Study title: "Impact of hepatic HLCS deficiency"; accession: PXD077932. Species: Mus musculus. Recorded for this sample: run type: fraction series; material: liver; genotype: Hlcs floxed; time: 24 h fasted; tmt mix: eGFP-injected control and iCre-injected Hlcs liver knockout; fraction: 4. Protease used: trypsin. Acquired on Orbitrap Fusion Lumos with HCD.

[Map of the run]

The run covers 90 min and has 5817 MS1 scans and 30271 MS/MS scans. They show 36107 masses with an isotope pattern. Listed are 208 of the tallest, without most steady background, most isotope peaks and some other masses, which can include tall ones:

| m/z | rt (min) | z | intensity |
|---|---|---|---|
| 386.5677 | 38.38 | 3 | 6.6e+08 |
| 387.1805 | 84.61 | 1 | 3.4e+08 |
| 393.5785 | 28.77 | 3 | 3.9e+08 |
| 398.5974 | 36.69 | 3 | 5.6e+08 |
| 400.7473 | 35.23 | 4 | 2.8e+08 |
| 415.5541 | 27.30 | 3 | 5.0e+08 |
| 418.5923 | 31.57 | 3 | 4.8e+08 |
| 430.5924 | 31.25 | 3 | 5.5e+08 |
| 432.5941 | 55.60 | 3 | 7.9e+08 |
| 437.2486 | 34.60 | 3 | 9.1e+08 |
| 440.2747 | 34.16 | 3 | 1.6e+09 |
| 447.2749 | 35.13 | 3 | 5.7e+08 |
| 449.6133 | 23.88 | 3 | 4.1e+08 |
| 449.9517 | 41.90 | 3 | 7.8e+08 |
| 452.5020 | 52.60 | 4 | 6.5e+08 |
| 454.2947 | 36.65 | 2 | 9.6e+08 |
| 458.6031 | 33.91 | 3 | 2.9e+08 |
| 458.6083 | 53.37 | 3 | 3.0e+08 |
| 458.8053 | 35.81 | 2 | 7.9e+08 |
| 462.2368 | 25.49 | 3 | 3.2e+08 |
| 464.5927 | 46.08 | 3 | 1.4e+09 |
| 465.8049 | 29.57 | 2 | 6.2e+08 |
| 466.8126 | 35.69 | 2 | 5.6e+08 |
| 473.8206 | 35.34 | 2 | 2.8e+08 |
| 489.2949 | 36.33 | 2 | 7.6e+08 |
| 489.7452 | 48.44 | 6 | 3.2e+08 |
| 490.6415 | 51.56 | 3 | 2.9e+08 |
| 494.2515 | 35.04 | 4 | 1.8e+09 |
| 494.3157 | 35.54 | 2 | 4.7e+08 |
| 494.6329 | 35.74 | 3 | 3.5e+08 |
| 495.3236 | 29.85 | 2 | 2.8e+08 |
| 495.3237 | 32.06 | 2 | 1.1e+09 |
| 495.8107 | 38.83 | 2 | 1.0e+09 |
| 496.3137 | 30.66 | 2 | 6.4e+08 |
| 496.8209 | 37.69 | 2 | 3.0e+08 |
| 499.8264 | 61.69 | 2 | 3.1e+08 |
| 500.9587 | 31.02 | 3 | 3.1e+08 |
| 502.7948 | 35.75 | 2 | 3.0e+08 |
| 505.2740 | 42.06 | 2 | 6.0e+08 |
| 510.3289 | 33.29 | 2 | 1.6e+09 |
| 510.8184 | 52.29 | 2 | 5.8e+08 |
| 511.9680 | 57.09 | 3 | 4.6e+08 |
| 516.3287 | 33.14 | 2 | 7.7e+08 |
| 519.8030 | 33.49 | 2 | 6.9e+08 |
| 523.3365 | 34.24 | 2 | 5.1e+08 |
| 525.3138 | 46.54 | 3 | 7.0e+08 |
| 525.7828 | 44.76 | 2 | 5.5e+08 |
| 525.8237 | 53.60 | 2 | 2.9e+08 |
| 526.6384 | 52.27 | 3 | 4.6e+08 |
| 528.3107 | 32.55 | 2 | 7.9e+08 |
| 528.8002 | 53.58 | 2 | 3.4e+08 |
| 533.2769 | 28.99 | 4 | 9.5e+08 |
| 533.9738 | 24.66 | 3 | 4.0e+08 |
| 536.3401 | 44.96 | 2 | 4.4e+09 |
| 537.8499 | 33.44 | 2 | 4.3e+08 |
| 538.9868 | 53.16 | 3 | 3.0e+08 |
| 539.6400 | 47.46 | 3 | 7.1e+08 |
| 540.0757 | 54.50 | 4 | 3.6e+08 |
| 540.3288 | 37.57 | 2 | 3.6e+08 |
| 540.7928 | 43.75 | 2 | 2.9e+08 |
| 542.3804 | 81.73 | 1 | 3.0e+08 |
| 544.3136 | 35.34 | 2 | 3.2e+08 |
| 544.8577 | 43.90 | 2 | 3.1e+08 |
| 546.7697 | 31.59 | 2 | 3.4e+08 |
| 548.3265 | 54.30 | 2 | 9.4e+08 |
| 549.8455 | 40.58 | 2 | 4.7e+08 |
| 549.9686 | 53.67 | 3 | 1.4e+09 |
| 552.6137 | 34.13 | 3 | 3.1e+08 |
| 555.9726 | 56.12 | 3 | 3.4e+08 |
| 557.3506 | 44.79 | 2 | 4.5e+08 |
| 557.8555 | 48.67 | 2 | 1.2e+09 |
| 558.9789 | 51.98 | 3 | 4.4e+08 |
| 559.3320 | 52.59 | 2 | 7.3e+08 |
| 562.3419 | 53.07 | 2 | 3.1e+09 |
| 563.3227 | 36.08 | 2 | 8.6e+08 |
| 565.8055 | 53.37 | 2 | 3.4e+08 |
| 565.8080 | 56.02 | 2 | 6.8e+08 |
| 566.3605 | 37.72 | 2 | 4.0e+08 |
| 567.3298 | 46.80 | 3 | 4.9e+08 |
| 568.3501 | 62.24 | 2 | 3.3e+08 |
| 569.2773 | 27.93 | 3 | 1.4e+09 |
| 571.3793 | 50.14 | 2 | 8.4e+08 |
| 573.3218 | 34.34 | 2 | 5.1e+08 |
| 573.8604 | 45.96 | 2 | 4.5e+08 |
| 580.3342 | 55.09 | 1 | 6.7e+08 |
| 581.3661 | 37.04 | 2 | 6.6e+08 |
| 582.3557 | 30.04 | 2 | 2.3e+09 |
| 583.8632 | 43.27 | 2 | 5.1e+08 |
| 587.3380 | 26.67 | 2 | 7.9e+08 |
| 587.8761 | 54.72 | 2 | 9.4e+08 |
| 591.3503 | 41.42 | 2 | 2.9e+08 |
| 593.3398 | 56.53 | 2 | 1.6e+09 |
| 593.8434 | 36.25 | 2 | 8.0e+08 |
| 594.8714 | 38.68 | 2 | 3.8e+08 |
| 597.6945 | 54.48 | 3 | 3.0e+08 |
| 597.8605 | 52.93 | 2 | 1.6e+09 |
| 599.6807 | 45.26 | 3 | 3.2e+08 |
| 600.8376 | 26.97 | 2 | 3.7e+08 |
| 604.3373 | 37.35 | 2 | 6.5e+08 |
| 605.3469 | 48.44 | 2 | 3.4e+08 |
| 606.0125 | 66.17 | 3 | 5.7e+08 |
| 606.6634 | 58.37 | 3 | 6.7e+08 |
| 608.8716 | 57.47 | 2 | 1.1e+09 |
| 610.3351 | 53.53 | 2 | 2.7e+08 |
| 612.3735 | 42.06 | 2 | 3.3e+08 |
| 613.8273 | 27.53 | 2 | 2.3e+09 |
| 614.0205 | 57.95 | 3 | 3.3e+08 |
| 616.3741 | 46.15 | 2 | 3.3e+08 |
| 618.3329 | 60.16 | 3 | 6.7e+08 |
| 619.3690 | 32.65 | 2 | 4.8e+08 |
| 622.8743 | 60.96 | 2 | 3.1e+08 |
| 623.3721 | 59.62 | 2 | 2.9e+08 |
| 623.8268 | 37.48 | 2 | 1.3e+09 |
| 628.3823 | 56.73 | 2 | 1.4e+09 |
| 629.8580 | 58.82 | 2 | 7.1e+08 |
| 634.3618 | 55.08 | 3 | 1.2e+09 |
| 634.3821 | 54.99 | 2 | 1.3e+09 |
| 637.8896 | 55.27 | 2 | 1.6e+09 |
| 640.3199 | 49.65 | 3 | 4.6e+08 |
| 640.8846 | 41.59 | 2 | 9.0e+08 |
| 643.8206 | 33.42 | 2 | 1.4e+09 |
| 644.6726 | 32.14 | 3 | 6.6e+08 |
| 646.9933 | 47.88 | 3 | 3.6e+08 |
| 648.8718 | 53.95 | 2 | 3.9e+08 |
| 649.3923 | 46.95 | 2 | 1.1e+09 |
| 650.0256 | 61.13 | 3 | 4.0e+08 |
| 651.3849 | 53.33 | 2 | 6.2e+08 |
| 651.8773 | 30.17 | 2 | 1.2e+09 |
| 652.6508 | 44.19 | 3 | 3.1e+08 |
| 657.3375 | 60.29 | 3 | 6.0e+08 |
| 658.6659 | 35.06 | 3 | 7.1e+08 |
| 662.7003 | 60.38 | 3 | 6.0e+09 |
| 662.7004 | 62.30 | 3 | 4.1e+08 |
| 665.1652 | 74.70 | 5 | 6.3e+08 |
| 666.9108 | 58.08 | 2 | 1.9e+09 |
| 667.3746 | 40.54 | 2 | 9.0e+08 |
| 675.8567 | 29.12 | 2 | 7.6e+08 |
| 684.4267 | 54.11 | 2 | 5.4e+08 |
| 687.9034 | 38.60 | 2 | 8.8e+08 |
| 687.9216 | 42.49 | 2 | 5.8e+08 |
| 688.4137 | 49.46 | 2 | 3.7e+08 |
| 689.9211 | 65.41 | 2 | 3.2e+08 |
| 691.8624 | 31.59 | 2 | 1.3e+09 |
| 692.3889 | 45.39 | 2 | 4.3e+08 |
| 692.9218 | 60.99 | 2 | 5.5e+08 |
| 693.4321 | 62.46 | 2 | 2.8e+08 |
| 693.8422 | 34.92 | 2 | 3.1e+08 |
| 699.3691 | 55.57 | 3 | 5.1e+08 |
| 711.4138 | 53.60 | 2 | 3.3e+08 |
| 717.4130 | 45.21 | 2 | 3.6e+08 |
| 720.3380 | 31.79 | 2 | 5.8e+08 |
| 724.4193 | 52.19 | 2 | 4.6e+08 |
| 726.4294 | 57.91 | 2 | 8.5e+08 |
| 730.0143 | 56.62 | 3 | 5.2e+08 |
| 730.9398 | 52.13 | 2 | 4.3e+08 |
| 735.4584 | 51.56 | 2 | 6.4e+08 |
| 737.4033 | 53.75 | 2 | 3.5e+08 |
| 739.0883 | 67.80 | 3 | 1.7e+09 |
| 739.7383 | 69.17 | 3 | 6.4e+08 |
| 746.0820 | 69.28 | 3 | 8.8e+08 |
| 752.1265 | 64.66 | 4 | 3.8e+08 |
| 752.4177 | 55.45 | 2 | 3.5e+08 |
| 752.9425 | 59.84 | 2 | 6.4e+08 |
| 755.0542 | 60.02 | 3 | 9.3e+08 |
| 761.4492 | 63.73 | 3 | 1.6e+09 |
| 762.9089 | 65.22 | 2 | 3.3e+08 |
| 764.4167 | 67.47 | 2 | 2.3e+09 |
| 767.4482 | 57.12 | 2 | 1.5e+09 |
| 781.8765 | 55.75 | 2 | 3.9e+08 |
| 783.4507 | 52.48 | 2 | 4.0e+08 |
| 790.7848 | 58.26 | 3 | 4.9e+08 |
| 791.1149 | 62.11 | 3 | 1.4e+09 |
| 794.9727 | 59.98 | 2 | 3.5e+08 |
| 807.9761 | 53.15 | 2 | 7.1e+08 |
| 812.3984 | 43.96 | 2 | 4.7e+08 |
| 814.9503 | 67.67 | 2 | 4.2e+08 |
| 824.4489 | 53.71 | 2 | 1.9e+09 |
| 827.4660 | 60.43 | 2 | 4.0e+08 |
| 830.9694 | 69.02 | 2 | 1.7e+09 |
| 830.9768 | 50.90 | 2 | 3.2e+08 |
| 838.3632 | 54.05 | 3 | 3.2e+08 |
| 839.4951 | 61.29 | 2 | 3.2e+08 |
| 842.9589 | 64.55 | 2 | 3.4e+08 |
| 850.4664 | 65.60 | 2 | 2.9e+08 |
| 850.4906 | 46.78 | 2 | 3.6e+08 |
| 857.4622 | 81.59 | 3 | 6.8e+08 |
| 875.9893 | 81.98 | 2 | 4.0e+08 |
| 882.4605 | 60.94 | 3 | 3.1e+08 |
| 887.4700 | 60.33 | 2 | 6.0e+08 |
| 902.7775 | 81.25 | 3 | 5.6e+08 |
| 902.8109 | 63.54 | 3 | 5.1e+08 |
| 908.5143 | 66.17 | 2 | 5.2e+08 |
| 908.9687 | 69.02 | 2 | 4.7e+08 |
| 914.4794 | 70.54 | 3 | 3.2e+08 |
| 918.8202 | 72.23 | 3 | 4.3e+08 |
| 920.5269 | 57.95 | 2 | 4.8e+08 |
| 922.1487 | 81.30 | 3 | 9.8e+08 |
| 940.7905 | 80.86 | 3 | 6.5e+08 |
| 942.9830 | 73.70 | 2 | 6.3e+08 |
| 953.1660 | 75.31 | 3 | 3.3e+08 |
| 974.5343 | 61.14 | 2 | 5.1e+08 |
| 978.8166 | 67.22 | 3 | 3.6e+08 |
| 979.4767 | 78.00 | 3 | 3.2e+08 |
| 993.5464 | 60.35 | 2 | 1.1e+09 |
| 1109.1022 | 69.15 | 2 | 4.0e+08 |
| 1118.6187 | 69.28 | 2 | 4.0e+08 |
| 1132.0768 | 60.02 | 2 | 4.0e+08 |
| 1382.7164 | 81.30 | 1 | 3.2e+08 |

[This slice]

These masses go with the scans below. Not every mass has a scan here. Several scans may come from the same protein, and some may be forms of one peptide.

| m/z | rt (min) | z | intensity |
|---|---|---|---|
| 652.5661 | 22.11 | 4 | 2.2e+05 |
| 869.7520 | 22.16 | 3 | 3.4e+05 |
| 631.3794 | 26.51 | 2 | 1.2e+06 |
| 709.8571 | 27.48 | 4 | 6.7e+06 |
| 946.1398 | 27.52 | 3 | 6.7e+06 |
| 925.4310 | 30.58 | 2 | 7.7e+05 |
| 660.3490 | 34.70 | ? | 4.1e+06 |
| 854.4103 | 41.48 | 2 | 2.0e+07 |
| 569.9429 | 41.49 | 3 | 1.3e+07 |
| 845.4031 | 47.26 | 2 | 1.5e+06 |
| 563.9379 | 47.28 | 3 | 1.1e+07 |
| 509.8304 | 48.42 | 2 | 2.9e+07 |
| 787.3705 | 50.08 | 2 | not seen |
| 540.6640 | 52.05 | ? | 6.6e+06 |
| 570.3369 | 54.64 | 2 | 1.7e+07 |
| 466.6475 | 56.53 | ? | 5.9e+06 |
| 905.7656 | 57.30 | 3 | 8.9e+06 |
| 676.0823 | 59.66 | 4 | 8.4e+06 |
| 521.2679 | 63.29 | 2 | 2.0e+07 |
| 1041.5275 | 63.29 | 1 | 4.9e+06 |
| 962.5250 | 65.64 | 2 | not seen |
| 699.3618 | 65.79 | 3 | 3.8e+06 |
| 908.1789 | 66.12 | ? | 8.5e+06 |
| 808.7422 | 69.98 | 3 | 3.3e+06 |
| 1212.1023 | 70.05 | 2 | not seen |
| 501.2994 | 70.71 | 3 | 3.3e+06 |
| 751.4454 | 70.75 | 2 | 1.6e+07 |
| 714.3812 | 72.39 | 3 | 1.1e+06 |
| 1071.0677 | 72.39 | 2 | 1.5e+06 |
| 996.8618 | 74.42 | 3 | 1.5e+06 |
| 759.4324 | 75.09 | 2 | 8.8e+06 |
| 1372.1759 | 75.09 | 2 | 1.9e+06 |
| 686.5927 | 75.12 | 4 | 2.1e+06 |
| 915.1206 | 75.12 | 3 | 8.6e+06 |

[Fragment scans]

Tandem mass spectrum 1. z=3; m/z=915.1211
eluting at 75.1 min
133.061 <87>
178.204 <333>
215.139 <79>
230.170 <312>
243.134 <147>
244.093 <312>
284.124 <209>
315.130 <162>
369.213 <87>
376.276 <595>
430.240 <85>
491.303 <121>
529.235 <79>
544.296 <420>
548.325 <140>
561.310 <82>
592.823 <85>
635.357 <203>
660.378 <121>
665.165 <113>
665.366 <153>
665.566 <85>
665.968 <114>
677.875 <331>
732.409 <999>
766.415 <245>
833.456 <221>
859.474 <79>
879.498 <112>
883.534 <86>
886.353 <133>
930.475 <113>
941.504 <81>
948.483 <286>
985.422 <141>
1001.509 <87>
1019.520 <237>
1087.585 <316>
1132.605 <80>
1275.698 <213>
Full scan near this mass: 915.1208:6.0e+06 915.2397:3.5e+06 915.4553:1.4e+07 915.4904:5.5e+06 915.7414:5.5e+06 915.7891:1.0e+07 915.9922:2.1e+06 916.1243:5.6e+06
Interpreted peaks: 376.276 (y1 +K(+229.16)); 491.303 (y2 +D); 548.325 (y3 +G); 635.357 (y4 +S); 732.409 (y5 +P); 833.456 (y6 +T); 948.483 (y7 +D); 1019.520 (y8 +A); 1132.605 (y9 +I); 244.093 (b2 +DQ); 315.130 (b3 +A); 886.353 (b8); 985.422 (b9 +V); 930.475 (y7-H2O); 1001.509 (y8-H2O); 215.139 (int EI-CO); 243.134 (int EI); 230.170 (whole tag)
Top hit: DQAQEDAQVAAEILEIADTPSGDK(+229.16) (very high)

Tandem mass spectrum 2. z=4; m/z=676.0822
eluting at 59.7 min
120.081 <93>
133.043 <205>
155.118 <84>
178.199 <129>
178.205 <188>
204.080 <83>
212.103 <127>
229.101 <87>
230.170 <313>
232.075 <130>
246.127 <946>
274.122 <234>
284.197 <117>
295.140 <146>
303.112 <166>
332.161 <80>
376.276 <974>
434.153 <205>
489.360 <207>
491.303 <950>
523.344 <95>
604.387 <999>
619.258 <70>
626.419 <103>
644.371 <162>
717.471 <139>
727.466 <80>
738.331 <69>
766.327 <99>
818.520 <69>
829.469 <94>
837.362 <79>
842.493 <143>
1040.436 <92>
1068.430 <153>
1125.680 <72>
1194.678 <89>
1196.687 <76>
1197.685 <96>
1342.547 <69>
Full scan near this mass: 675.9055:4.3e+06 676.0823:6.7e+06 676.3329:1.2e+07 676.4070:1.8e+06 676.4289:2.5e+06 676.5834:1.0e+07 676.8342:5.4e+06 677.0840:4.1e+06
Interpreted peaks: 376.276 (y1 +K(+229.16)); 491.303 (y2 +D); 604.387 (y3 +L); 717.471 (y4 +L); 818.520 (y5 +T); 274.122 (b2 +C(+57.02)L); 434.153 (b3 +C(+57.02)); 133.043 (a1); 246.127 (a2); 204.080 (int C(+57.02)A-CO); 212.103 (int PN); 232.075 (int C(+57.02)A); 303.112 (int C(+57.02)AA); 332.161 (int PFS); 120.081 (F immonium); 230.170 (whole tag)
Top hit: C(+57.02)LC(+57.02)AAFADHTGHPFSPNTLLDK(+229.16) (high)

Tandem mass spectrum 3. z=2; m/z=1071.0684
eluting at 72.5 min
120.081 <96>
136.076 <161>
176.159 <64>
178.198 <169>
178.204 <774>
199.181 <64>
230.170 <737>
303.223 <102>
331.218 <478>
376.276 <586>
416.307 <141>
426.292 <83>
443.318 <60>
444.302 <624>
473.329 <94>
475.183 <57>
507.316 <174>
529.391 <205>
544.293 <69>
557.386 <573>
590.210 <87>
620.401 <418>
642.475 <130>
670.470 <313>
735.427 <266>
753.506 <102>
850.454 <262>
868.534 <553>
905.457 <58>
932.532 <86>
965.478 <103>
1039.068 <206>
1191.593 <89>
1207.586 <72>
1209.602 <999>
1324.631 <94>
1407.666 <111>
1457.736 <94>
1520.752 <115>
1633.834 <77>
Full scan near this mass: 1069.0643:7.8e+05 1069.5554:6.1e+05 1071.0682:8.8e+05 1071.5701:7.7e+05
Interpreted peaks: 376.276 (y1 +K(+229.16)); 507.316 (y2 +M); 620.401 (y3 +L); 735.427 (y4 +D); 850.454 (y5 +D); 965.478 (y6 +D); 1209.602 (y8 +PF); 1324.631 (y9 +D); 331.218 (b1 +(+229.16)-T); 444.302 (b2 +I); 557.386 (b3 +I); 670.470 (b4 +L); 932.532 (b6 +M(+15.99)D); 1191.593 (y8-H2O); 1407.666 (y10-CH4SO); 1520.752 (y11-CH4SO); 1633.834 (y12-CH4SO); 426.292 (b2-H2O); 753.506 (b5-CH4SO); 868.534 (b6-CH4SO); 1457.736 (b11-CH4SO); 303.223 (a1); 416.307 (a2); 529.391 (a3); 642.475 (a4); 1039.068 (parent-CH4SO^2); 475.183 (int DPFD); 590.210 (int PFDDD); 120.081 (F immonium); 230.170 (whole tag)
Top hit: (+229.16)-TIILM(+15.99)DPFDDDLMK(+229.16) (very high)

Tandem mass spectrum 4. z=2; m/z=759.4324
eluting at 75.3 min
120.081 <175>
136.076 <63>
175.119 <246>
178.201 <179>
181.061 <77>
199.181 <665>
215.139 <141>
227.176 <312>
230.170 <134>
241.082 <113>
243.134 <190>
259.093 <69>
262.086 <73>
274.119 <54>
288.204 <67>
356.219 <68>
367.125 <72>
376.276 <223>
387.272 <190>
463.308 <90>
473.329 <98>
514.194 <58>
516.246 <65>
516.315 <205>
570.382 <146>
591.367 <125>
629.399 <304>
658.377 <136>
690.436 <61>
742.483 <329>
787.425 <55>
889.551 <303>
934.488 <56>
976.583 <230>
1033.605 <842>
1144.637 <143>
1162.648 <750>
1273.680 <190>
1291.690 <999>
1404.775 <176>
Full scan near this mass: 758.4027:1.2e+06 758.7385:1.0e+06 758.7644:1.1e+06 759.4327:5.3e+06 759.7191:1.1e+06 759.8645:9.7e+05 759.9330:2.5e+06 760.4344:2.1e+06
Interpreted peaks: 175.119 (y1 +R); 288.204 (y2 +L); 387.272 (y3 +V); 516.315 (y4 +E); 629.399 (y5 +L); 742.483 (y6 +L); 889.551 (y7 +F); 976.583 (y8 +S); 1033.605 (y9 +G); 1162.648 (y10 +E); 1291.690 (y11 +E); 1404.775 (y12 +L); 227.176 (b2 +IL); 356.219 (b3 +E); 1144.637 (y10-H2O); 1273.680 (y11-H2O); 199.181 (a2); 215.139 (int LE-CO); 241.082 (int EE-H2O); 243.134 (int LE); 259.093 (int EE); 120.081 (F immonium)
Top hit: ILEEGSFLLEVLR (very high)

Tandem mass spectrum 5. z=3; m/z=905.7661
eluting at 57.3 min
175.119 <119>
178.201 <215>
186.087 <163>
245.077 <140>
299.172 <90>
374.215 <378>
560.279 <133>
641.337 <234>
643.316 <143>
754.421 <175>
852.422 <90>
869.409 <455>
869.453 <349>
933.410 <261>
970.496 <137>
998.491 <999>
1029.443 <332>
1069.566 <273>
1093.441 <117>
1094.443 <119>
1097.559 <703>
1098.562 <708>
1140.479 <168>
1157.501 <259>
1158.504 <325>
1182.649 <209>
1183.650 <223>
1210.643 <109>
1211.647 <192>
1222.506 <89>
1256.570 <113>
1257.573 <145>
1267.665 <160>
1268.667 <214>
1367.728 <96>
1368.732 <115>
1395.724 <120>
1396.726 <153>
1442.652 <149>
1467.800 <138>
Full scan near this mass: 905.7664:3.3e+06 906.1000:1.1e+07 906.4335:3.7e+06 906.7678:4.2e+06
Interpreted peaks: 175.119 (y1 +R); 374.215 (y3 +QA); 560.279 (y5 +AD); 933.410 (y8 +PEM(+15.99)); 1093.441 (y9 +C(+57.02)); 641.337 (b5); 754.421 (b6 +I); 869.453 (b7 +D); 998.491 (b8 +E); 1097.559 (b9 +V); 1210.643 (b10 +I); 1267.665 (b11 +G); 1395.724 (b12 +Q); 643.316 (y6-CH4SO); 869.409 (y8-CH4SO); 1029.443 (y9-CH4SO); 1157.501 (y10-CH4SO); 1256.570 (y11-CH4SO); 852.422 (b7-NH3); 970.496 (a8); 1069.566 (a9); 1182.649 (a10); 1367.728 (a12); 186.087 (int GQ); 245.077 (int DE); 299.172 (int IGQ); 1094.443 (y9 13C); 1098.562 (b9 13C); 1158.504 (y10-CH4SO 13C); 1183.650 (a10 13C); 1257.573 (y11-CH4SO 13C); 1268.667 (b11 13C); 1368.732 (a12 13C); 1396.726 (b12 13C)
Top hit: RVQQEIDEVIGQVQC(+57.02)PEM(+15.99)ADQAR (high)

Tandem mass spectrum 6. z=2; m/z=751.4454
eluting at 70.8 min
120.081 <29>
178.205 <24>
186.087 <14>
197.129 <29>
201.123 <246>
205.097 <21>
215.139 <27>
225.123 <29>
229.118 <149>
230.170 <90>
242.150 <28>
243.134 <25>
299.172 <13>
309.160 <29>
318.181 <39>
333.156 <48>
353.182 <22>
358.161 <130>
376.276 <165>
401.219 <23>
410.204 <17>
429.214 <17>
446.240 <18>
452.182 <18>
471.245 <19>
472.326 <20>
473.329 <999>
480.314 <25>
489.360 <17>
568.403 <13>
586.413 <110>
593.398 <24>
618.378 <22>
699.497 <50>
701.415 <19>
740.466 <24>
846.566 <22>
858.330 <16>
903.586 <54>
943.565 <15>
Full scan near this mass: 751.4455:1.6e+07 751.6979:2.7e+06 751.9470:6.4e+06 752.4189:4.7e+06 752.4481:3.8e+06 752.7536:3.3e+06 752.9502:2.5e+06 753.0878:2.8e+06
Interpreted peaks: 376.276 (y1 +K(+229.16)); 473.329 (y2 +P); 586.413 (y3 +I); 699.497 (y4 +L); 846.566 (y5 +F); 903.586 (y6 +G); 229.118 (b2 +DI); 358.161 (b3 +E); 471.245 (b4 +L); 568.403 (y3-H2O); 201.123 (a2); 186.087 (int QG); 205.097 (int GF); 215.139 (int IE-CO); 225.123 (int IE-H2O); 242.150 (int LQ); 243.134 (int IE); 299.172 (int LQG); 318.181 (int GFL); 333.156 (int QGF); 446.240 (int LQGF); 120.081 (F immonium); 230.170 (whole tag)
Top hit: DIELQGFLIPK(+229.16) (very high)

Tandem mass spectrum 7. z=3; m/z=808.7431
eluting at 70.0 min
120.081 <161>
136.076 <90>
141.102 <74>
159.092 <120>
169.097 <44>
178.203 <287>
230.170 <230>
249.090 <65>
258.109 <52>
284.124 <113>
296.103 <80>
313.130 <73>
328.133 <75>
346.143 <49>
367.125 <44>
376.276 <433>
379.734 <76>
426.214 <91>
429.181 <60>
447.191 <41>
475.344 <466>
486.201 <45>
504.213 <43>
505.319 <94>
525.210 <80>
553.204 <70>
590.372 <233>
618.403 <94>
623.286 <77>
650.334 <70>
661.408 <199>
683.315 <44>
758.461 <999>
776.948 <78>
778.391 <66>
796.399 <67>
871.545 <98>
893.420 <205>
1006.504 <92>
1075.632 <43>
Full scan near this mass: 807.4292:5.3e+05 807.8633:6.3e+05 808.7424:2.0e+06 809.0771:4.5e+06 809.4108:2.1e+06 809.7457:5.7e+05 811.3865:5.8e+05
Interpreted peaks: 376.276 (y1 +K(+229.16)); 505.319 (y2 +E); 618.403 (y3 +L); 650.334 (b4); 778.391 (b5 +Q); 893.420 (b6 +D); 1006.504 (b7 +L); 120.081 (F immonium); 136.076 (Y immonium); 230.170 (whole tag)
Top hit: (+229.16)-GSFEQDLYNMNNYLEK(+229.16) as its M+1 isotope (moderate)

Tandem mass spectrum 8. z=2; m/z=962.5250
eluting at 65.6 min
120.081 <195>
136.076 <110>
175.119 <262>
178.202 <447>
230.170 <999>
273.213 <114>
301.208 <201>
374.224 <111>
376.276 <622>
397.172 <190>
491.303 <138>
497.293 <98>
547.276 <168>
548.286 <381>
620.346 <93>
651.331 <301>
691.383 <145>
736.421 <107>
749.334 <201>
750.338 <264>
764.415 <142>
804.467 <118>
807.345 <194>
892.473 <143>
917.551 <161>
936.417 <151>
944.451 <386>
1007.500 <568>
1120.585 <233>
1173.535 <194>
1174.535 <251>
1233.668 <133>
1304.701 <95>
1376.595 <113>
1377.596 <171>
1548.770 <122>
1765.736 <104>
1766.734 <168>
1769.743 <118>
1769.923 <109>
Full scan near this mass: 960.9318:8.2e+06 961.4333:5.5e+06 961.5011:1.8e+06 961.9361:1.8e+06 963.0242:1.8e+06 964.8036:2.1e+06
Interpreted peaks: 376.276 (y1 +K(+229.16)); 491.303 (y2 +D); 620.346 (y3 +E); 691.383 (y4 +A); 804.467 (y5 +L); 917.551 (y6 +L); 374.224 (b2 +(+229.16)-GS); 651.331 (b4 +YN); 764.415 (b5 +L); 892.473 (b6 +Q); 1007.500 (b7 +D); 1120.585 (b8 +L); 1233.668 (b9 +L); 1304.701 (b10 +A); 1548.770 (b12 +ED); 736.421 (a5); 136.076 (Y immonium); 230.170 (whole tag)
Top hit: (+229.16)-GSYNLQDLLAEDK(+229.16) (very high)

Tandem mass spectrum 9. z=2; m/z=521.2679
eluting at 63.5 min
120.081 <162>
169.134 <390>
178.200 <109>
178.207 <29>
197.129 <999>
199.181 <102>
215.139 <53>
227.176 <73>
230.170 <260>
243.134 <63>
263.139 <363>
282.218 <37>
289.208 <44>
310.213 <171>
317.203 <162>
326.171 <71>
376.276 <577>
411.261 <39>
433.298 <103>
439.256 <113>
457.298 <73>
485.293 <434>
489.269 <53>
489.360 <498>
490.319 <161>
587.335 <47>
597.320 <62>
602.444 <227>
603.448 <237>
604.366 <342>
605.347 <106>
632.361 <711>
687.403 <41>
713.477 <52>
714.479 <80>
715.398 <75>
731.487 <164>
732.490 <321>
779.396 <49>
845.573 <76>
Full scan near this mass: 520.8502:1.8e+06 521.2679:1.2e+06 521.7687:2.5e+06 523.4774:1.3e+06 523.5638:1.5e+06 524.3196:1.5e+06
Interpreted peaks: 263.139 (y2 +PF); 317.203 (b1 +(+229.16)-S); 485.293 (b3 +PA); 632.361 (b4 +F); 779.396 (b5 +M(+15.99)); 715.398 (b5-CH4SO); 289.208 (a1); 457.298 (a3); 604.366 (a4); 489.269 (parent-CH4SO^2); 120.081 (F immonium); 230.170 (whole tag)
Top hit: (+229.16)-SPAFM(+15.99)PF (high)

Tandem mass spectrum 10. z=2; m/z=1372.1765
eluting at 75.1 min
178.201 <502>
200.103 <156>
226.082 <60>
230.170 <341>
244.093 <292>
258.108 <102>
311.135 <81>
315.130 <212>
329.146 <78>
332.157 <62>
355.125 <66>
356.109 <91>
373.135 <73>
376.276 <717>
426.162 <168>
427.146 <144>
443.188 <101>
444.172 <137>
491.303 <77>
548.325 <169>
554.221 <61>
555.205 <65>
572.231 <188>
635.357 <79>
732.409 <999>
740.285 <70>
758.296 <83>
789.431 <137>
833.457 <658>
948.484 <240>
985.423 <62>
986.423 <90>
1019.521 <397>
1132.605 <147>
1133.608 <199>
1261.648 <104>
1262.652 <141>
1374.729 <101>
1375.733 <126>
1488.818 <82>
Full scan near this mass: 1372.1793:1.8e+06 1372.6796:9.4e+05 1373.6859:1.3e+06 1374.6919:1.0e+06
Same neutral mass as scan 1, in a different charge state and at about the same time. Shared peaks include that scan's y2, y3, y4, y5, y6, y7, y8 and y9.
Interpreted peaks: 376.276 (y1 +K(+229.16)); 491.303 (y2 +D); 548.325 (y3 +G); 635.357 (y4 +S); 732.409 (y5 +P); 833.457 (y6 +T); 948.484 (y7 +D); 1019.521 (y8 +A); 1132.605 (y9 +I); 1261.648 (y10 +E); 1374.729 (y11 +L); 244.093 (b2 +DQ); 315.130 (b3 +A); 443.188 (b4 +Q); 572.231 (b5 +E); 758.296 (b7 +DA); 985.423 (b9 +QV); 226.082 (b2-H2O); 426.162 (b4-NH3); 554.221 (b5-H2O); 555.205 (b5-NH3); 740.285 (b7-H2O); 200.103 (int QA); 258.108 (int QE); 311.135 (int AQE-H2O); 329.146 (int AQE); 355.125 (int QED-H2O); 373.135 (int QED); 444.172 (int AQED); 230.170 (whole tag); 1133.608 (y9 13C); 1262.652 (y10 13C); 1375.733 (y11 13C)
Top hit: DQAQEDAQVAAEILEIADTPSGDK(+229.16) (very high)

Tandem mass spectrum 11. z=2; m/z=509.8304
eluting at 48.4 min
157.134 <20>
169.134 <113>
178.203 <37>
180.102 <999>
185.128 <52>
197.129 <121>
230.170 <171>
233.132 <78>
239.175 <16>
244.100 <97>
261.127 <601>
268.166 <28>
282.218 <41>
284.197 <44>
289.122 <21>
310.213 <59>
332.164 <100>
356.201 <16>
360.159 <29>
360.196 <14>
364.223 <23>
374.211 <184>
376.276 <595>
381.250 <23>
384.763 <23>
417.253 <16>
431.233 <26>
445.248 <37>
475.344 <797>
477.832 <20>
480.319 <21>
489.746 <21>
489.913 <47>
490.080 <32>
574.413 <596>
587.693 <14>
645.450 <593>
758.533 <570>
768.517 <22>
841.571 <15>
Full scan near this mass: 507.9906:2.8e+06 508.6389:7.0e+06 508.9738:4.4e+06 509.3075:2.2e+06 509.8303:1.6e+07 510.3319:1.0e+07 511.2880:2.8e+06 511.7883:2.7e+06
Interpreted peaks: 376.276 (y1 +K(+229.16)); 475.344 (y2 +V); 574.413 (y3 +V); 645.450 (y4 +A); 758.533 (y5 +L); 261.127 (b2 +LM(+15.99)); 374.211 (b3 +L); 445.248 (b4 +A); 841.571 (y6-CH4SO); 197.129 (b2-CH4SO); 310.213 (b3-CH4SO); 356.201 (b3-H2O); 381.250 (b4-CH4SO); 480.319 (b5-CH4SO); 233.132 (a2); 417.253 (a4); 477.832 (parent-CH4SO^2); 157.134 (int LA-CO); 185.128 (int LA); 284.197 (int LAV); 332.164 (int M(+15.99)LA); 431.233 (int M(+15.99)LAV); 230.170 (whole tag)
Top hit: LM(+15.99)LAVVK(+229.16) (very high)

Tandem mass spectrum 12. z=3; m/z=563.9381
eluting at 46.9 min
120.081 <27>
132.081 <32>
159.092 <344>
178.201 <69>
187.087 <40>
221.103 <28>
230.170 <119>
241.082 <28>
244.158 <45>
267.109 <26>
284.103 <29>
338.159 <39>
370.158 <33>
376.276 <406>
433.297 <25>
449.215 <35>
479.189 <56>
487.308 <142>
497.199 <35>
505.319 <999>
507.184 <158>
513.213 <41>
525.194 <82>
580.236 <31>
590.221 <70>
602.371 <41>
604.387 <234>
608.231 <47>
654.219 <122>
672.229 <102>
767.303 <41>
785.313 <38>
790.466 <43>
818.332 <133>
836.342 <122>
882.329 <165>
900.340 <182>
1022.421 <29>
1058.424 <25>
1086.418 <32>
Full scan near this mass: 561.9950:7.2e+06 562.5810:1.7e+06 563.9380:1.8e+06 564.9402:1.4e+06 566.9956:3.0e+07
Interpreted peaks: 376.276 (y1 +K(+229.16)); 505.319 (y2 +E); 604.387 (y3 +V); 790.466 (y4 +W); 525.194 (b4); 672.229 (b5 +M(+15.99)); 785.313 (b6 +I); 900.340 (b7 +D); 1086.418 (b8 +W); 487.308 (y2-H2O); 244.158 (y2-H2O^2); 241.082 (b2-H2O); 507.184 (b4-H2O); 608.231 (b5-CH4SO); 654.219 (b5-H2O); 767.303 (b6-H2O); 836.342 (b7-CH4SO); 882.329 (b7-H2O); 1022.421 (b8-CH4SO); 497.199 (a4); 1058.424 (a8); 267.109 (int EH); 513.213 (int HM(+15.99)ID); 159.092 (W immonium); 230.170 (whole tag)
Top hit: EEEHM(+15.99)IDWVEK(+229.16) (very high)

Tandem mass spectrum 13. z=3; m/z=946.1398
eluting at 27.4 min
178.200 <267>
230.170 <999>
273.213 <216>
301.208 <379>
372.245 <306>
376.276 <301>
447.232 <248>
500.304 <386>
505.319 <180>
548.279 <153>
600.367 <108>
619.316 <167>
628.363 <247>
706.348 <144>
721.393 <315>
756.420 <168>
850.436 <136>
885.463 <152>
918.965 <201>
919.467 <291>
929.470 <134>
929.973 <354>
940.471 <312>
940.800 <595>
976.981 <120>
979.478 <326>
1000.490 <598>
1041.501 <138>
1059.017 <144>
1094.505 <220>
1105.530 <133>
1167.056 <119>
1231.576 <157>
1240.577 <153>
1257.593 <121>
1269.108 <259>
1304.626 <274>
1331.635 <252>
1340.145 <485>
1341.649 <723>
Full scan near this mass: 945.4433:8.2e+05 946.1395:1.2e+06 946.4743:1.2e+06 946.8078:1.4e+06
Interpreted peaks: 376.276 (y1 +K(+229.16)); 505.319 (y2 +E); 721.393 (y4 +SE); 850.436 (y5 +E); 979.478 (y6 +E); 1094.505 (y7 +D); 918.965 (y11^2); 301.208 (b1 +(+229.16)-A); 372.245 (b2 +A); 500.304 (b3 +Q); 628.363 (b4 +Q); 756.420 (b5 +Q); 885.463 (b6 +E); 1000.490 (b7 +D); 1257.593 (b9 +QE); 929.470 (b12^2 +QK(+229.16)D); 273.213 (a1); 600.367 (a4); 940.471 (parent-NH3^3); 230.170 (whole tag); 919.467 (y11^2 13C); 940.800 (parent-NH3^3 13C)
Top hit: (+229.16)-AAQQQEDQEQK(+229.16)DEESEEK(+229.16) (very high)

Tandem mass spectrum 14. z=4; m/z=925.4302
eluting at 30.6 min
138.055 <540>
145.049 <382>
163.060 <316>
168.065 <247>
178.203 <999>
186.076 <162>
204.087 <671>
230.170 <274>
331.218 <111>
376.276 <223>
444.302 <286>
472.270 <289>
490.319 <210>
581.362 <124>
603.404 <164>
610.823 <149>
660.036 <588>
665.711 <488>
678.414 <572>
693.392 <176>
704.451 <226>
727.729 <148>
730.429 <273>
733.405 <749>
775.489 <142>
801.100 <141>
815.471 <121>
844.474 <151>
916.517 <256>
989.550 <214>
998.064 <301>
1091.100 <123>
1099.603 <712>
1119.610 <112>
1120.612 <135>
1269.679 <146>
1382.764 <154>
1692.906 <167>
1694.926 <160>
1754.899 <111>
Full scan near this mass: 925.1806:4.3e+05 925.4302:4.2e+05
Interpreted peaks: 376.276 (y1 +K(+229.16)); 490.319 (y2 +N); 603.404 (y3 +I); 704.451 (y4 +T); 775.489 (y5 +A); 331.218 (b1 +(+229.16)-T); 444.302 (b2 +I); 678.414 (b4 +PH); 815.471 (b5 +H); 472.270 (b6^2 +Q); 610.823 (b8^2 +YN); 138.055 (HexNAc fragment); 168.065 (HexNAc-2H2O); 186.076 (HexNAc-H2O); 204.087 (HexNAc); 665.711 (Y0^3); 733.405 (Y1^3); 801.100 (Y2^3); 998.064 (Y0^2); 1099.603 (Y1^2); 230.170 (whole tag)
Top hit: (+229.16)-TIPHHQYN(+1702.58)ATINK(+229.16) as its M+1 isotope (high)

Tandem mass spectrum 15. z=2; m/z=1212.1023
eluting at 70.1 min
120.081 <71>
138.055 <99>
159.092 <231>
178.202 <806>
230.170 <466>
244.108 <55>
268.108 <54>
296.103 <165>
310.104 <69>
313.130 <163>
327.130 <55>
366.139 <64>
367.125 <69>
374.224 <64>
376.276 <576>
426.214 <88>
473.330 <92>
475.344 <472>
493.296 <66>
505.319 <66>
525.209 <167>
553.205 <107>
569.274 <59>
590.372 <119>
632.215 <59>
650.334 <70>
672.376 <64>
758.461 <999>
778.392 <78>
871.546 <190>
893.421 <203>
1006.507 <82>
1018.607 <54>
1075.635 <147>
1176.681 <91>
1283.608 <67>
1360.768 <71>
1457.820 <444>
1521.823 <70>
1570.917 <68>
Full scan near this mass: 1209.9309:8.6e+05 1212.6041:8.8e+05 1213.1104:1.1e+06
Interpreted peaks: 376.276 (y1 +K(+229.16)); 505.319 (y2 +E); 374.224 (b2 +(+229.16)-GS); 650.334 (b4 +FE); 778.392 (b5 +Q); 893.421 (b6 +D); 1006.507 (b7 +L); 1283.608 (b9 +YN); 493.296 (a3); 120.081 (F immonium); 230.170 (whole tag)
Top hit: (+229.16)-GSFEQDLYNMNNYLEK(+229.16) (very high)

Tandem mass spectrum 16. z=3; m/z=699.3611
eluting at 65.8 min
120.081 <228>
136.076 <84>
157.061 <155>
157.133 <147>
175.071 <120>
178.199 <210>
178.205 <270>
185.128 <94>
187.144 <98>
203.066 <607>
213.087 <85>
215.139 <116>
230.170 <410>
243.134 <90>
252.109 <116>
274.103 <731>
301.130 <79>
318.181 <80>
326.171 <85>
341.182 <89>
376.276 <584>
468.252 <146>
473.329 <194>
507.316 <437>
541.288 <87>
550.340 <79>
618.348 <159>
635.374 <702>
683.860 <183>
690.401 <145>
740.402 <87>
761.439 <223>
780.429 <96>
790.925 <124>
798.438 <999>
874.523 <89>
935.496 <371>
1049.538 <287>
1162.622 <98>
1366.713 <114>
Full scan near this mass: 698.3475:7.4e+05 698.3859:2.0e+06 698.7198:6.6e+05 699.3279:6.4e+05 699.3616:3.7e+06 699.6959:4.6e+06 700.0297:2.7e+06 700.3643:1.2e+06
Interpreted peaks: 376.276 (y1 +K(+229.16)); 507.316 (y2 +M); 635.374 (y3 +Q); 798.438 (y4 +Y); 935.496 (y5 +H); 468.252 (y5^2); 1049.538 (y6 +N); 1162.622 (y7 +L); 1366.713 (y9 +GF); 683.860 (y9^2); 740.402 (y10^2 +L); 790.925 (y11^2 +T); 203.066 (b2 +SD); 274.103 (b3 +A); 618.348 (y3-NH3); 780.429 (y4-H2O); 175.071 (a2); 157.133 (int AL-CO); 185.128 (int AL); 187.144 (int TL-CO); 215.139 (int TL); 243.134 (int LE); 252.109 (int NH); 301.130 (int HY); 318.181 (int LGF); 120.081 (F immonium); 136.076 (Y immonium); 230.170 (whole tag)
Top hit: SDALETLGFLNHYQMK(+229.16) (very high)

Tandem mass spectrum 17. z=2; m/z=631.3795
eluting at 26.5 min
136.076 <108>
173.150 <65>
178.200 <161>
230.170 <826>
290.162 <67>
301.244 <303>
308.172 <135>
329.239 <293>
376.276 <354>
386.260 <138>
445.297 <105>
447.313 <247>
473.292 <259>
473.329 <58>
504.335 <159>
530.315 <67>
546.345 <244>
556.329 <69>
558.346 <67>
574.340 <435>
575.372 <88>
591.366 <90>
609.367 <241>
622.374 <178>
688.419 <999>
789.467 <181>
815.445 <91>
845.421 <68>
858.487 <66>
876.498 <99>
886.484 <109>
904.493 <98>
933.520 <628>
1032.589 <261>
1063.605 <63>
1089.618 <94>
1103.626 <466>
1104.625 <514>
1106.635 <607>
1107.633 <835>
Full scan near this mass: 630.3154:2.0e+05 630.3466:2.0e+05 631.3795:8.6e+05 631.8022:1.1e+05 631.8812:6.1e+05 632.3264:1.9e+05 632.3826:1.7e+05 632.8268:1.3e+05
Interpreted peaks: 376.276 (y1 +K(+229.16)); 447.313 (y2 +A); 504.335 (y3 +G); 591.366 (y4 +S); 688.419 (y5 +P); 789.467 (y6 +T); 876.498 (y7 +S); 933.520 (y8 +G); 329.239 (b1 +(+229.16)-V); 386.260 (b2 +G); 473.292 (b3 +S); 574.340 (b4 +T); 815.445 (b7 +PSG); 886.484 (b8 +A); 858.487 (y7-H2O); 556.329 (b4-H2O); 301.244 (a1); 445.297 (a3); 546.345 (a4); 622.374 (parent-H2O^2); 230.170 (whole tag)
Top hit: (+229.16)-VGSTPSGAK(+229.16) (very high)

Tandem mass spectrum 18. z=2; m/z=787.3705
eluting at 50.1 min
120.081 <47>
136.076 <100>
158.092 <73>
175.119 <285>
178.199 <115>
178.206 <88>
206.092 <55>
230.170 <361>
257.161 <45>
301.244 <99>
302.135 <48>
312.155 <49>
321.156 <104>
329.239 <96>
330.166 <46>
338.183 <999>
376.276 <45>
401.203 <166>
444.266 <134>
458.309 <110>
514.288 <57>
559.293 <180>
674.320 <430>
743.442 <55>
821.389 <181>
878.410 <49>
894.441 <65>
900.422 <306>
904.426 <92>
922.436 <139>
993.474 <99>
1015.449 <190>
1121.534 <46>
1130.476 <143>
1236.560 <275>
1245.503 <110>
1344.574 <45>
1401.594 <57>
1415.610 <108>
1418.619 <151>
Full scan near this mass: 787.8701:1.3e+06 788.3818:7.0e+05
Interpreted peaks: 175.119 (y1 +R); 338.183 (y2 +Y); 900.422 (y7); 1015.449 (y8 +D); 1130.476 (y9 +D); 1245.503 (y10 +D); 329.239 (b1 +(+229.16)-V); 444.266 (b2 +D); 559.293 (b3 +D); 674.320 (b4 +D); 821.389 (b5 +F); 922.436 (b6 +T); 993.474 (b7 +A); 1121.534 (b8 +Q); 1236.560 (b9 +D); 158.092 (y1-NH3); 321.156 (y2-NH3); 904.426 (b6-H2O); 301.244 (a1); 894.441 (a6); 120.081 (F immonium); 136.076 (Y immonium); 230.170 (whole tag)
Top hit: (+229.16)-VDDDFTAQDYR (very high)

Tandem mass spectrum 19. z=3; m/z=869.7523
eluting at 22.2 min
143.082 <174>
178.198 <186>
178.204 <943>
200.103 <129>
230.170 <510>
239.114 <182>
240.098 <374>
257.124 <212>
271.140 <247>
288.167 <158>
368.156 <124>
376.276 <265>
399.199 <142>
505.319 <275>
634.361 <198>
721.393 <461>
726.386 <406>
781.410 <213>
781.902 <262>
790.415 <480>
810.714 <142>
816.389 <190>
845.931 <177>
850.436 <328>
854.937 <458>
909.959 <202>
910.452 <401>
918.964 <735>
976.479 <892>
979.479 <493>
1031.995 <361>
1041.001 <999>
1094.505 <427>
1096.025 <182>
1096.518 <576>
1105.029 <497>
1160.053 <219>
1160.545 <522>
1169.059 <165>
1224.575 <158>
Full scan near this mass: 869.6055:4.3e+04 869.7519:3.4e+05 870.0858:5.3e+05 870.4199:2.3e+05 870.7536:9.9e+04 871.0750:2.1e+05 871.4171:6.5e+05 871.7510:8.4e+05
Against scan 13, the neutral mass is about 229.16 Da lighter. Shared peaks include scan 13's y1, y2, y4, y5, y6, y7 and y11^2. Shifted by that mass: that scan's b2 to 143.082, b3 to 271.140, b4 to 399.199.
Interpreted peaks: 376.276 (y1 +K(+229.16)); 505.319 (y2 +E); 634.361 (y3 +E); 721.393 (y4 +S); 850.436 (y5 +E); 979.479 (y6 +E); 1094.505 (y7 +D); 726.386 (y8^2 +K(+229.16)); 790.415 (y9^2 +Q); 854.937 (y10^2 +E); 918.964 (y11^2 +Q); 976.479 (y12^2 +D); 1041.001 (y13^2 +E); 1105.029 (y14^2 +Q); 1169.059 (y15^2 +Q); 143.082 (b2 +AA); 271.140 (b3 +Q); 399.199 (b4 +Q); 781.410 (y9-H2O^2); 781.902 (y9-NH3^2); 845.931 (y10-H2O^2); 909.959 (y11-H2O^2); 910.452 (y11-NH3^2); 1031.995 (y13-H2O^2); 1096.025 (y14-H2O^2); 1096.518 (y14-NH3^2); 1160.053 (y15-H2O^2); 1160.545 (y15-NH3^2); 1224.575 (y16-NH3^2); 200.103 (int AQ); 257.124 (int QQ); 230.170 (whole tag)
Top hit: AAQQQEDQEQK(+229.16)DEESEEK(+229.16) (very high)

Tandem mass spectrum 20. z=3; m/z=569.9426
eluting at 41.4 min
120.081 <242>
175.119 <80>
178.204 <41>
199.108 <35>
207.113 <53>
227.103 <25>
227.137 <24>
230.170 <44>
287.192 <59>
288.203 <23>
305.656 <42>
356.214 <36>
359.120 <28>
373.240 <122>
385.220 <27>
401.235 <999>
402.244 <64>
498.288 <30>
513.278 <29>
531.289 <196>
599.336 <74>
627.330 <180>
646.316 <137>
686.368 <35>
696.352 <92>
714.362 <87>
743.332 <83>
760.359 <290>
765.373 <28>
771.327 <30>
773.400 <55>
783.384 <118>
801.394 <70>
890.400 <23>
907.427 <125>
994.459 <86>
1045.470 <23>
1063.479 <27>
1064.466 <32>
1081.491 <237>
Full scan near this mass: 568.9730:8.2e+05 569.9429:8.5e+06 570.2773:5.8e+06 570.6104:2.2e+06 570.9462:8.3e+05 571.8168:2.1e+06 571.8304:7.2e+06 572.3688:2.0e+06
Interpreted peaks: 175.119 (y1 +R); 288.203 (y2 +L); 402.244 (y3 +N); 531.289 (y4 +E); 646.316 (y5 +D); 760.359 (y6 +N); 907.427 (y7 +F); 994.459 (y8 +S); 1081.491 (y9 +S); 287.192 (b1 +(+229.16)-G); 401.235 (b2 +N); 498.288 (b3 +P); 627.330 (b4 +E); 714.362 (b5 +S); 801.394 (b6 +S); 385.220 (y3-NH3); 513.278 (y4-H2O); 743.332 (y6-NH3); 890.400 (y7-NH3); 1063.479 (y9-H2O); 1064.466 (y9-NH3); 696.352 (b5-H2O); 783.384 (b6-H2O); 1045.470 (b8-NH3); 373.240 (a2); 599.336 (a4); 686.368 (a5); 773.400 (a6); 199.108 (int PE-CO); 227.103 (int PE); 359.120 (int NDE); 120.081 (F immonium); 230.170 (whole tag)
Top hit: (+229.16)-GNPESSFNDENLR (very high)

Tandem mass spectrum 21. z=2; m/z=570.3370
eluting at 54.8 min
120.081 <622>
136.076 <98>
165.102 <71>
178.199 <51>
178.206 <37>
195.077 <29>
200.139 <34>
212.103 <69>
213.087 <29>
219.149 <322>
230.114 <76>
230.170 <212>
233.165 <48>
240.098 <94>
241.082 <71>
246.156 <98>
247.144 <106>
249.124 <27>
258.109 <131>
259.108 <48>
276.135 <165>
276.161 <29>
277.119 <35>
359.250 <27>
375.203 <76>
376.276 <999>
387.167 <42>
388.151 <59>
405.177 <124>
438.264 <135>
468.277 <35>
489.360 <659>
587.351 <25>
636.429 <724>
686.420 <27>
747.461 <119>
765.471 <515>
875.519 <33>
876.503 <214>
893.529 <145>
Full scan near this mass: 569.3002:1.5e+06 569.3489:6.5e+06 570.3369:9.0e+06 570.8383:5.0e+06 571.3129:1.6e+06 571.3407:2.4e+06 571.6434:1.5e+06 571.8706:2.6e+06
Interpreted peaks: 376.276 (y1 +K(+229.16)); 489.360 (y2 +I); 636.429 (y3 +F); 765.471 (y4 +E); 893.529 (y5 +Q); 247.144 (b2 +VF); 375.203 (b3 +Q); 359.250 (y1-NH3); 747.461 (y4-H2O); 875.519 (y5-H2O); 876.503 (y5-NH3); 438.264 (y5-H2O^2); 219.149 (a2); 230.114 (int QE-CO); 240.098 (int QE-H2O); 249.124 (int EF-CO); 258.109 (int QE); 259.108 (int EF-H2O); 276.135 (int FQ); 277.119 (int EF); 387.167 (int FQE-H2O); 405.177 (int FQE); 120.081 (F immonium); 230.170 (whole tag)
Top hit: VFQEFIK(+229.16) (very high)

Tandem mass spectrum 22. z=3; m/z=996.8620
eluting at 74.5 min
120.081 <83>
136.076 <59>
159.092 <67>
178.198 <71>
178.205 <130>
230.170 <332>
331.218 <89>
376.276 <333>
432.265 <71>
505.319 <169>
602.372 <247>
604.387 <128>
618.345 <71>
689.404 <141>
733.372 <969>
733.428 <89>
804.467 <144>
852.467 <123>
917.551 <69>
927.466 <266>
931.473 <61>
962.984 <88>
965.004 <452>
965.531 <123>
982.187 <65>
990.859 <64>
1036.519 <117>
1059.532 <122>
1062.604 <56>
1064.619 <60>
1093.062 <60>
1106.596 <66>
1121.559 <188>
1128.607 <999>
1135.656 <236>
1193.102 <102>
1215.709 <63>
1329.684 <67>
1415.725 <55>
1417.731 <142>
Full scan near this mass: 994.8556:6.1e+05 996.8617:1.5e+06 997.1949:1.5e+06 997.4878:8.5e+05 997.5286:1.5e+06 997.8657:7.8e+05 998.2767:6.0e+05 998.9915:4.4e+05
Interpreted peaks: 376.276 (y1 +K(+229.16)); 505.319 (y2 +E); 604.387 (y3 +V); 733.428 (y4 +E); 804.467 (y5 +A); 917.551 (y6 +L); 1064.619 (y7 +F); 1135.656 (y8 +A); 965.531 (y15^2); 1128.607 (y18^2 +PTQ); 1329.684 (y21^2 +TWD); 331.218 (b1 +(+229.16)-T); 432.265 (b2 +T); 618.345 (b3 +W); 733.372 (b4 +D); 931.473 (b6 +PT); 1059.532 (b7 +Q); 927.466 (b14^2); 962.984 (b15^2 +A); 1036.519 (b16^2 +F); 1093.062 (b17^2 +L); 1193.102 (b19^2 +AE); 990.859 (parent-H2O^3); 120.081 (F immonium); 159.092 (W immonium); 230.170 (whole tag)
Top hit: (+229.16)-TTWDPTQPPRDLTDAFLAEVEK(+229.16) (very high)

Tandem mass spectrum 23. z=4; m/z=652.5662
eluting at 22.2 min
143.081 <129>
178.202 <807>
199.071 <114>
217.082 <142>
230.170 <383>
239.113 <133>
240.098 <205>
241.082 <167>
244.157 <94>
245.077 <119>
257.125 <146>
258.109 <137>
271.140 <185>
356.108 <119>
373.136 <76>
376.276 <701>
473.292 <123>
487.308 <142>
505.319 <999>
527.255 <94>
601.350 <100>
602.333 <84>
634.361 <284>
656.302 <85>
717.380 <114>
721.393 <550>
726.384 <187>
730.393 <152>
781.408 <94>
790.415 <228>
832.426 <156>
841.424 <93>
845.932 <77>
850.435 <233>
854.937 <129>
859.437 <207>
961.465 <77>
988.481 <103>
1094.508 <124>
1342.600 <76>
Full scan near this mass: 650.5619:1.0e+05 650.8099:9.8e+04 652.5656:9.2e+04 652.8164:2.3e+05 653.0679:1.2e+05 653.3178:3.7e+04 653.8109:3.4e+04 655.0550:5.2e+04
Same neutral mass as scan 19, at another charge and at about the same time. The peaks in common include that scan's y2, y3, y4, y5, y7, y8^2, y9^2 and y10^2.
Interpreted peaks: 376.276 (y1 +K(+229.16)); 505.319 (y2 +E); 634.361 (y3 +E); 721.393 (y4 +S); 850.435 (y5 +E); 1094.508 (y7 +DE); 726.384 (y8^2 +K(+229.16)); 790.415 (y9^2 +Q); 854.937 (y10^2 +E); 143.081 (b2 +AA); 271.140 (b3 +Q); 527.255 (b5 +QQ); 656.302 (b6 +E); 487.308 (y2-H2O); 244.157 (y2-H2O^2); 832.426 (y5-H2O); 961.465 (y6-H2O); 717.380 (y8-H2O^2); 781.408 (y9-H2O^2); 845.932 (y10-H2O^2); 199.071 (int ES-H2O); 217.082 (int ES); 240.098 (int QE-H2O); 245.077 (int ED); 257.125 (int QQ); 258.109 (int QE); 373.136 (int QED); 473.292 (int K(+229.16)D); 601.350 (int QK(+229.16)D); 602.333 (int K(+229.16)DE); 730.393 (int EQK(+229.16)D); 230.170 (whole tag)
Top hit: AAQQQEDQEQK(+229.16)DEESEEK(+229.16) (very high)

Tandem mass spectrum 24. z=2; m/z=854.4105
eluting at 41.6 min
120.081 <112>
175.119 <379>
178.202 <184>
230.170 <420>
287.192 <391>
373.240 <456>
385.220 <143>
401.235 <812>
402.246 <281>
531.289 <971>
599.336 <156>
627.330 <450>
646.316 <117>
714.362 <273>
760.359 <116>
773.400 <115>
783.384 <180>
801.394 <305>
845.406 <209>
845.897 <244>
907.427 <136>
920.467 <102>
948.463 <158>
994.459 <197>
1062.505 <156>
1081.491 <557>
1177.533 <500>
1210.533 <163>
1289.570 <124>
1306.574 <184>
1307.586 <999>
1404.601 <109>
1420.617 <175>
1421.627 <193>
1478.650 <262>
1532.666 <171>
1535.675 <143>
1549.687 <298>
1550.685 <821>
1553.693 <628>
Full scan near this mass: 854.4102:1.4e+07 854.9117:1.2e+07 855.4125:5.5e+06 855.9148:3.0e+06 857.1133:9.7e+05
Same neutral mass as scan 20, in a different charge state and at about the same time. Recurring here: that scan's y1, y3, y4, y5, y6, y7, y8 and y9.
Interpreted peaks: 175.119 (y1 +R); 402.246 (y3 +NL); 531.289 (y4 +E); 646.316 (y5 +D); 760.359 (y6 +N); 907.427 (y7 +F); 994.459 (y8 +S); 1081.491 (y9 +S); 1210.533 (y10 +E); 1307.586 (y11 +P); 1421.627 (y12 +N); 287.192 (b1 +(+229.16)-G); 401.235 (b2 +N); 627.330 (b4 +PE); 714.362 (b5 +S); 801.394 (b6 +S); 948.463 (b7 +F); 1062.505 (b8 +N); 1177.533 (b9 +D); 1306.574 (b10 +E); 1420.617 (b11 +N); 385.220 (y3-NH3); 1404.601 (y12-NH3); 783.384 (b6-H2O); 373.240 (a2); 599.336 (a4); 773.400 (a6); 920.467 (a7); 845.406 (parent-H2O^2); 845.897 (parent-NH3^2); 120.081 (F immonium); 230.170 (whole tag)
Top hit: (+229.16)-GNPESSFNDENLR (very high)

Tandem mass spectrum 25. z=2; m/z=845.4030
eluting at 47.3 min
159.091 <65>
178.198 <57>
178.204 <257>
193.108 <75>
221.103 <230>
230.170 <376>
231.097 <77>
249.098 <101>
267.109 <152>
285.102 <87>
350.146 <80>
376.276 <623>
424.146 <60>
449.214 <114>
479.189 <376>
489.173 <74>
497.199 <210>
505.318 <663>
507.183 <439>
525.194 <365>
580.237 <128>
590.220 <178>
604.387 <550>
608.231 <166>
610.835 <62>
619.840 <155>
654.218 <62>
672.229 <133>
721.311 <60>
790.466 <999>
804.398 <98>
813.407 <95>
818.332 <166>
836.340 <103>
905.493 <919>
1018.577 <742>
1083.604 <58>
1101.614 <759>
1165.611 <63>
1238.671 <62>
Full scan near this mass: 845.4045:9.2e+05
The same neutral mass as scan 12, in a different charge state and at about the same time. The peaks in common include scan 12's b4, b5, y1, y2, y3 and y4.
Interpreted peaks: 376.276 (y1 +K(+229.16)); 505.318 (y2 +E); 604.387 (y3 +V); 790.466 (y4 +W); 905.493 (y5 +D); 1018.577 (y6 +I); 1165.611 (y7 +M(+15.99)); 525.194 (b4); 672.229 (b5 +M(+15.99)); 1101.614 (y7-CH4SO); 1238.671 (y8-CH4SO); 507.183 (b4-H2O); 608.231 (b5-CH4SO); 654.218 (b5-H2O); 721.311 (b6-CH4SO); 836.340 (b7-CH4SO); 231.097 (a2); 497.199 (a4); 813.407 (parent-CH4SO^2); 249.098 (int EH-H2O); 267.109 (int EH); 285.102 (int HM(+15.99)); 159.091 (W immonium); 230.170 (whole tag)
Top hit: EEEHM(+15.99)IDWVEK(+229.16) (very high)

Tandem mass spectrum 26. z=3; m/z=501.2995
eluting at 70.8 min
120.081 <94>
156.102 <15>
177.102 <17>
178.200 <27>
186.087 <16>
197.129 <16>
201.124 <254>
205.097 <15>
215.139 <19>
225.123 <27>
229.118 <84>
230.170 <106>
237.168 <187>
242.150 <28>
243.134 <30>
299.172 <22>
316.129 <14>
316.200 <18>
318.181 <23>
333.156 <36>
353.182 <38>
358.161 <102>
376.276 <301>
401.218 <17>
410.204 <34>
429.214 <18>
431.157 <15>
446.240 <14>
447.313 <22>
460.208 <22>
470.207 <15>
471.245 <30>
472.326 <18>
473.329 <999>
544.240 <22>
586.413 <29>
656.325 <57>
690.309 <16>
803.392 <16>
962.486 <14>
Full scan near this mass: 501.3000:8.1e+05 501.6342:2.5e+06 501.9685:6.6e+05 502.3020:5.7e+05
Same neutral mass as scan 6, at another charge and at about the same time. Shared peaks include scan 6's b2, b3, b4, y1, y2 and y3.
Interpreted peaks: 376.276 (y1 +K(+229.16)); 473.329 (y2 +P); 237.168 (y2^2); 586.413 (y3 +I); 229.118 (b2 +DI); 358.161 (b3 +E); 471.245 (b4 +L); 656.325 (b6 +QG); 803.392 (b7 +F); 201.124 (a2); 177.102 (int GF-CO); 186.087 (int QG); 205.097 (int GF); 215.139 (int IE-CO); 225.123 (int IE-H2O); 242.150 (int LQ); 243.134 (int IE); 299.172 (int LQG); 318.181 (int GFL); 333.156 (int QGF); 446.240 (int LQGF); 120.081 (F immonium); 230.170 (whole tag)
Top hit: DIELQGFLIPK(+229.16) (very high)

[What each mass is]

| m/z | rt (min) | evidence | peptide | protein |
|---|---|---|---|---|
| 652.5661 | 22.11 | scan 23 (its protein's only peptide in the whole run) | AAQQQEDQEQK(+229.16)DEESEEK(+229.16) | Igbp1 (rests on one peptide) |
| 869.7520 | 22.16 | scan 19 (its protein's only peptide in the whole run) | AAQQQEDQEQK(+229.16)DEESEEK(+229.16) | Igbp1 (rests on one peptide) |
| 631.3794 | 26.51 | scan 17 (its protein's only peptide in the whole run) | (+229.16)-VGSTPSGAK(+229.16) | Stam2 (rests on one peptide) |
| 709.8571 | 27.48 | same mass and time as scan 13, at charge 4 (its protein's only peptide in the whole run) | (+229.16)-AAQQQEDQEQK(+229.16)DEESEEK(+229.16) | Igbp1 (rests on one peptide) |
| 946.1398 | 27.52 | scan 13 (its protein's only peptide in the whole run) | (+229.16)-AAQQQEDQEQK(+229.16)DEESEEK(+229.16) | Igbp1 (rests on one peptide) |
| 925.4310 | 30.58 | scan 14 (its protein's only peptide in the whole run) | (+229.16)-TIPHHQYN(+1702.58)ATINK(+229.16) as its M+1 isotope | F9 (rests on one peptide) |
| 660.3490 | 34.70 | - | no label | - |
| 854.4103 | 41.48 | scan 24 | (+229.16)-GNPESSFNDENLR | Cyp2d22 |
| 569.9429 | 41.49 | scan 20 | (+229.16)-GNPESSFNDENLR | Cyp2d22 |
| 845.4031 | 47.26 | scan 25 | EEEHM(+15.99)IDWVEK(+229.16) | Atp5pb |
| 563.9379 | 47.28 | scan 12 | EEEHM(+15.99)IDWVEK(+229.16) | Atp5pb |
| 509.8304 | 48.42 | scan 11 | LM(+15.99)LAVVK(+229.16) | Anxa6 |
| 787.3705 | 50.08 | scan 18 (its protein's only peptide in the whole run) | (+229.16)-VDDDFTAQDYR | Crlf3 (rests on one peptide) |
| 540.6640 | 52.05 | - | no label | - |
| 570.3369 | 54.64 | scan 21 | VFQEFIK(+229.16) | Anxa6 |
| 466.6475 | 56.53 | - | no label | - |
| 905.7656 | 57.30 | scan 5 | RVQQEIDEVIGQVQC(+57.02)PEM(+15.99)ADQAR | Cyp2d22 |
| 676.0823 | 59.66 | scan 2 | C(+57.02)LC(+57.02)AAFADHTGHPFSPNTLLDK(+229.16) | Cyp2d22 |
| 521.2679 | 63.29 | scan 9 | (+229.16)-SPAFM(+15.99)PF | Cyp2f2 |
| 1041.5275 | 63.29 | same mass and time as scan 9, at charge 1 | (+229.16)-SPAFM(+15.99)PF | Cyp2f2 |
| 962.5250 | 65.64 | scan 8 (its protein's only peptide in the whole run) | (+229.16)-GSYNLQDLLAEDK(+229.16) | Agt (rests on one peptide) |
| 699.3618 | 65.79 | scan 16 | SDALETLGFLNHYQMK(+229.16) | Hnrnpl |
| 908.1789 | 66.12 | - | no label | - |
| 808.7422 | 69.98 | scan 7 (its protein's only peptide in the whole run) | (+229.16)-GSFEQDLYNMNNYLEK(+229.16) as its M+1 isotope (uncertain) | Apoa5, if the peptide is right (rests on one peptide) |
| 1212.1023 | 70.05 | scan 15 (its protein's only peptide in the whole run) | (+229.16)-GSFEQDLYNMNNYLEK(+229.16) | Apoa5 (rests on one peptide) |
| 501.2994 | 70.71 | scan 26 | DIELQGFLIPK(+229.16) | Cyp2d22 |
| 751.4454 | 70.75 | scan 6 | DIELQGFLIPK(+229.16) | Cyp2d22 |
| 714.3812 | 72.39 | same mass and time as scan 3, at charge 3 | (+229.16)-TIILM(+15.99)DPFDDDLMK(+229.16) | Acsl5 |
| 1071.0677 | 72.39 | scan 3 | (+229.16)-TIILM(+15.99)DPFDDDLMK(+229.16) | Acsl5 |
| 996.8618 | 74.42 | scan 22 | (+229.16)-TTWDPTQPPRDLTDAFLAEVEK(+229.16) | Cyp2d22 |
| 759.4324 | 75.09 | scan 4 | ILEEGSFLLEVLR | Cyp2f2 |
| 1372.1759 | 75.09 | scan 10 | DQAQEDAQVAAEILEIADTPSGDK(+229.16) | Anxa6 |
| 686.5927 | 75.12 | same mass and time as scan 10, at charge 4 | DQAQEDAQVAAEILEIADTPSGDK(+229.16) | Anxa6 |
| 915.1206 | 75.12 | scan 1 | DQAQEDAQVAAEILEIADTPSGDK(+229.16) | Anxa6 |

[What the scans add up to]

- Scans 1, 10, 11 and 21: 3 peptides of Annexin A6 (Anxa6, P14824). These scans cover residues 241-247, 517-540 and 562-568 of its 673 residues.
- Scans 2, 5, 6, 20, 22, 24 and 26: 5 peptides of Cytochrome P450 (Cyp2d22, Q9JKY7). These scans cover residues 162-183, 263-284, 287-299, 333-355 and 384-394 of its 500 residues.
- Scans 4 and 9: 2 peptides of Cytochrome P450 2F2 (Cyp2f2, P33267). These scans cover residues 146-158 and 423-429 of its 491 residues.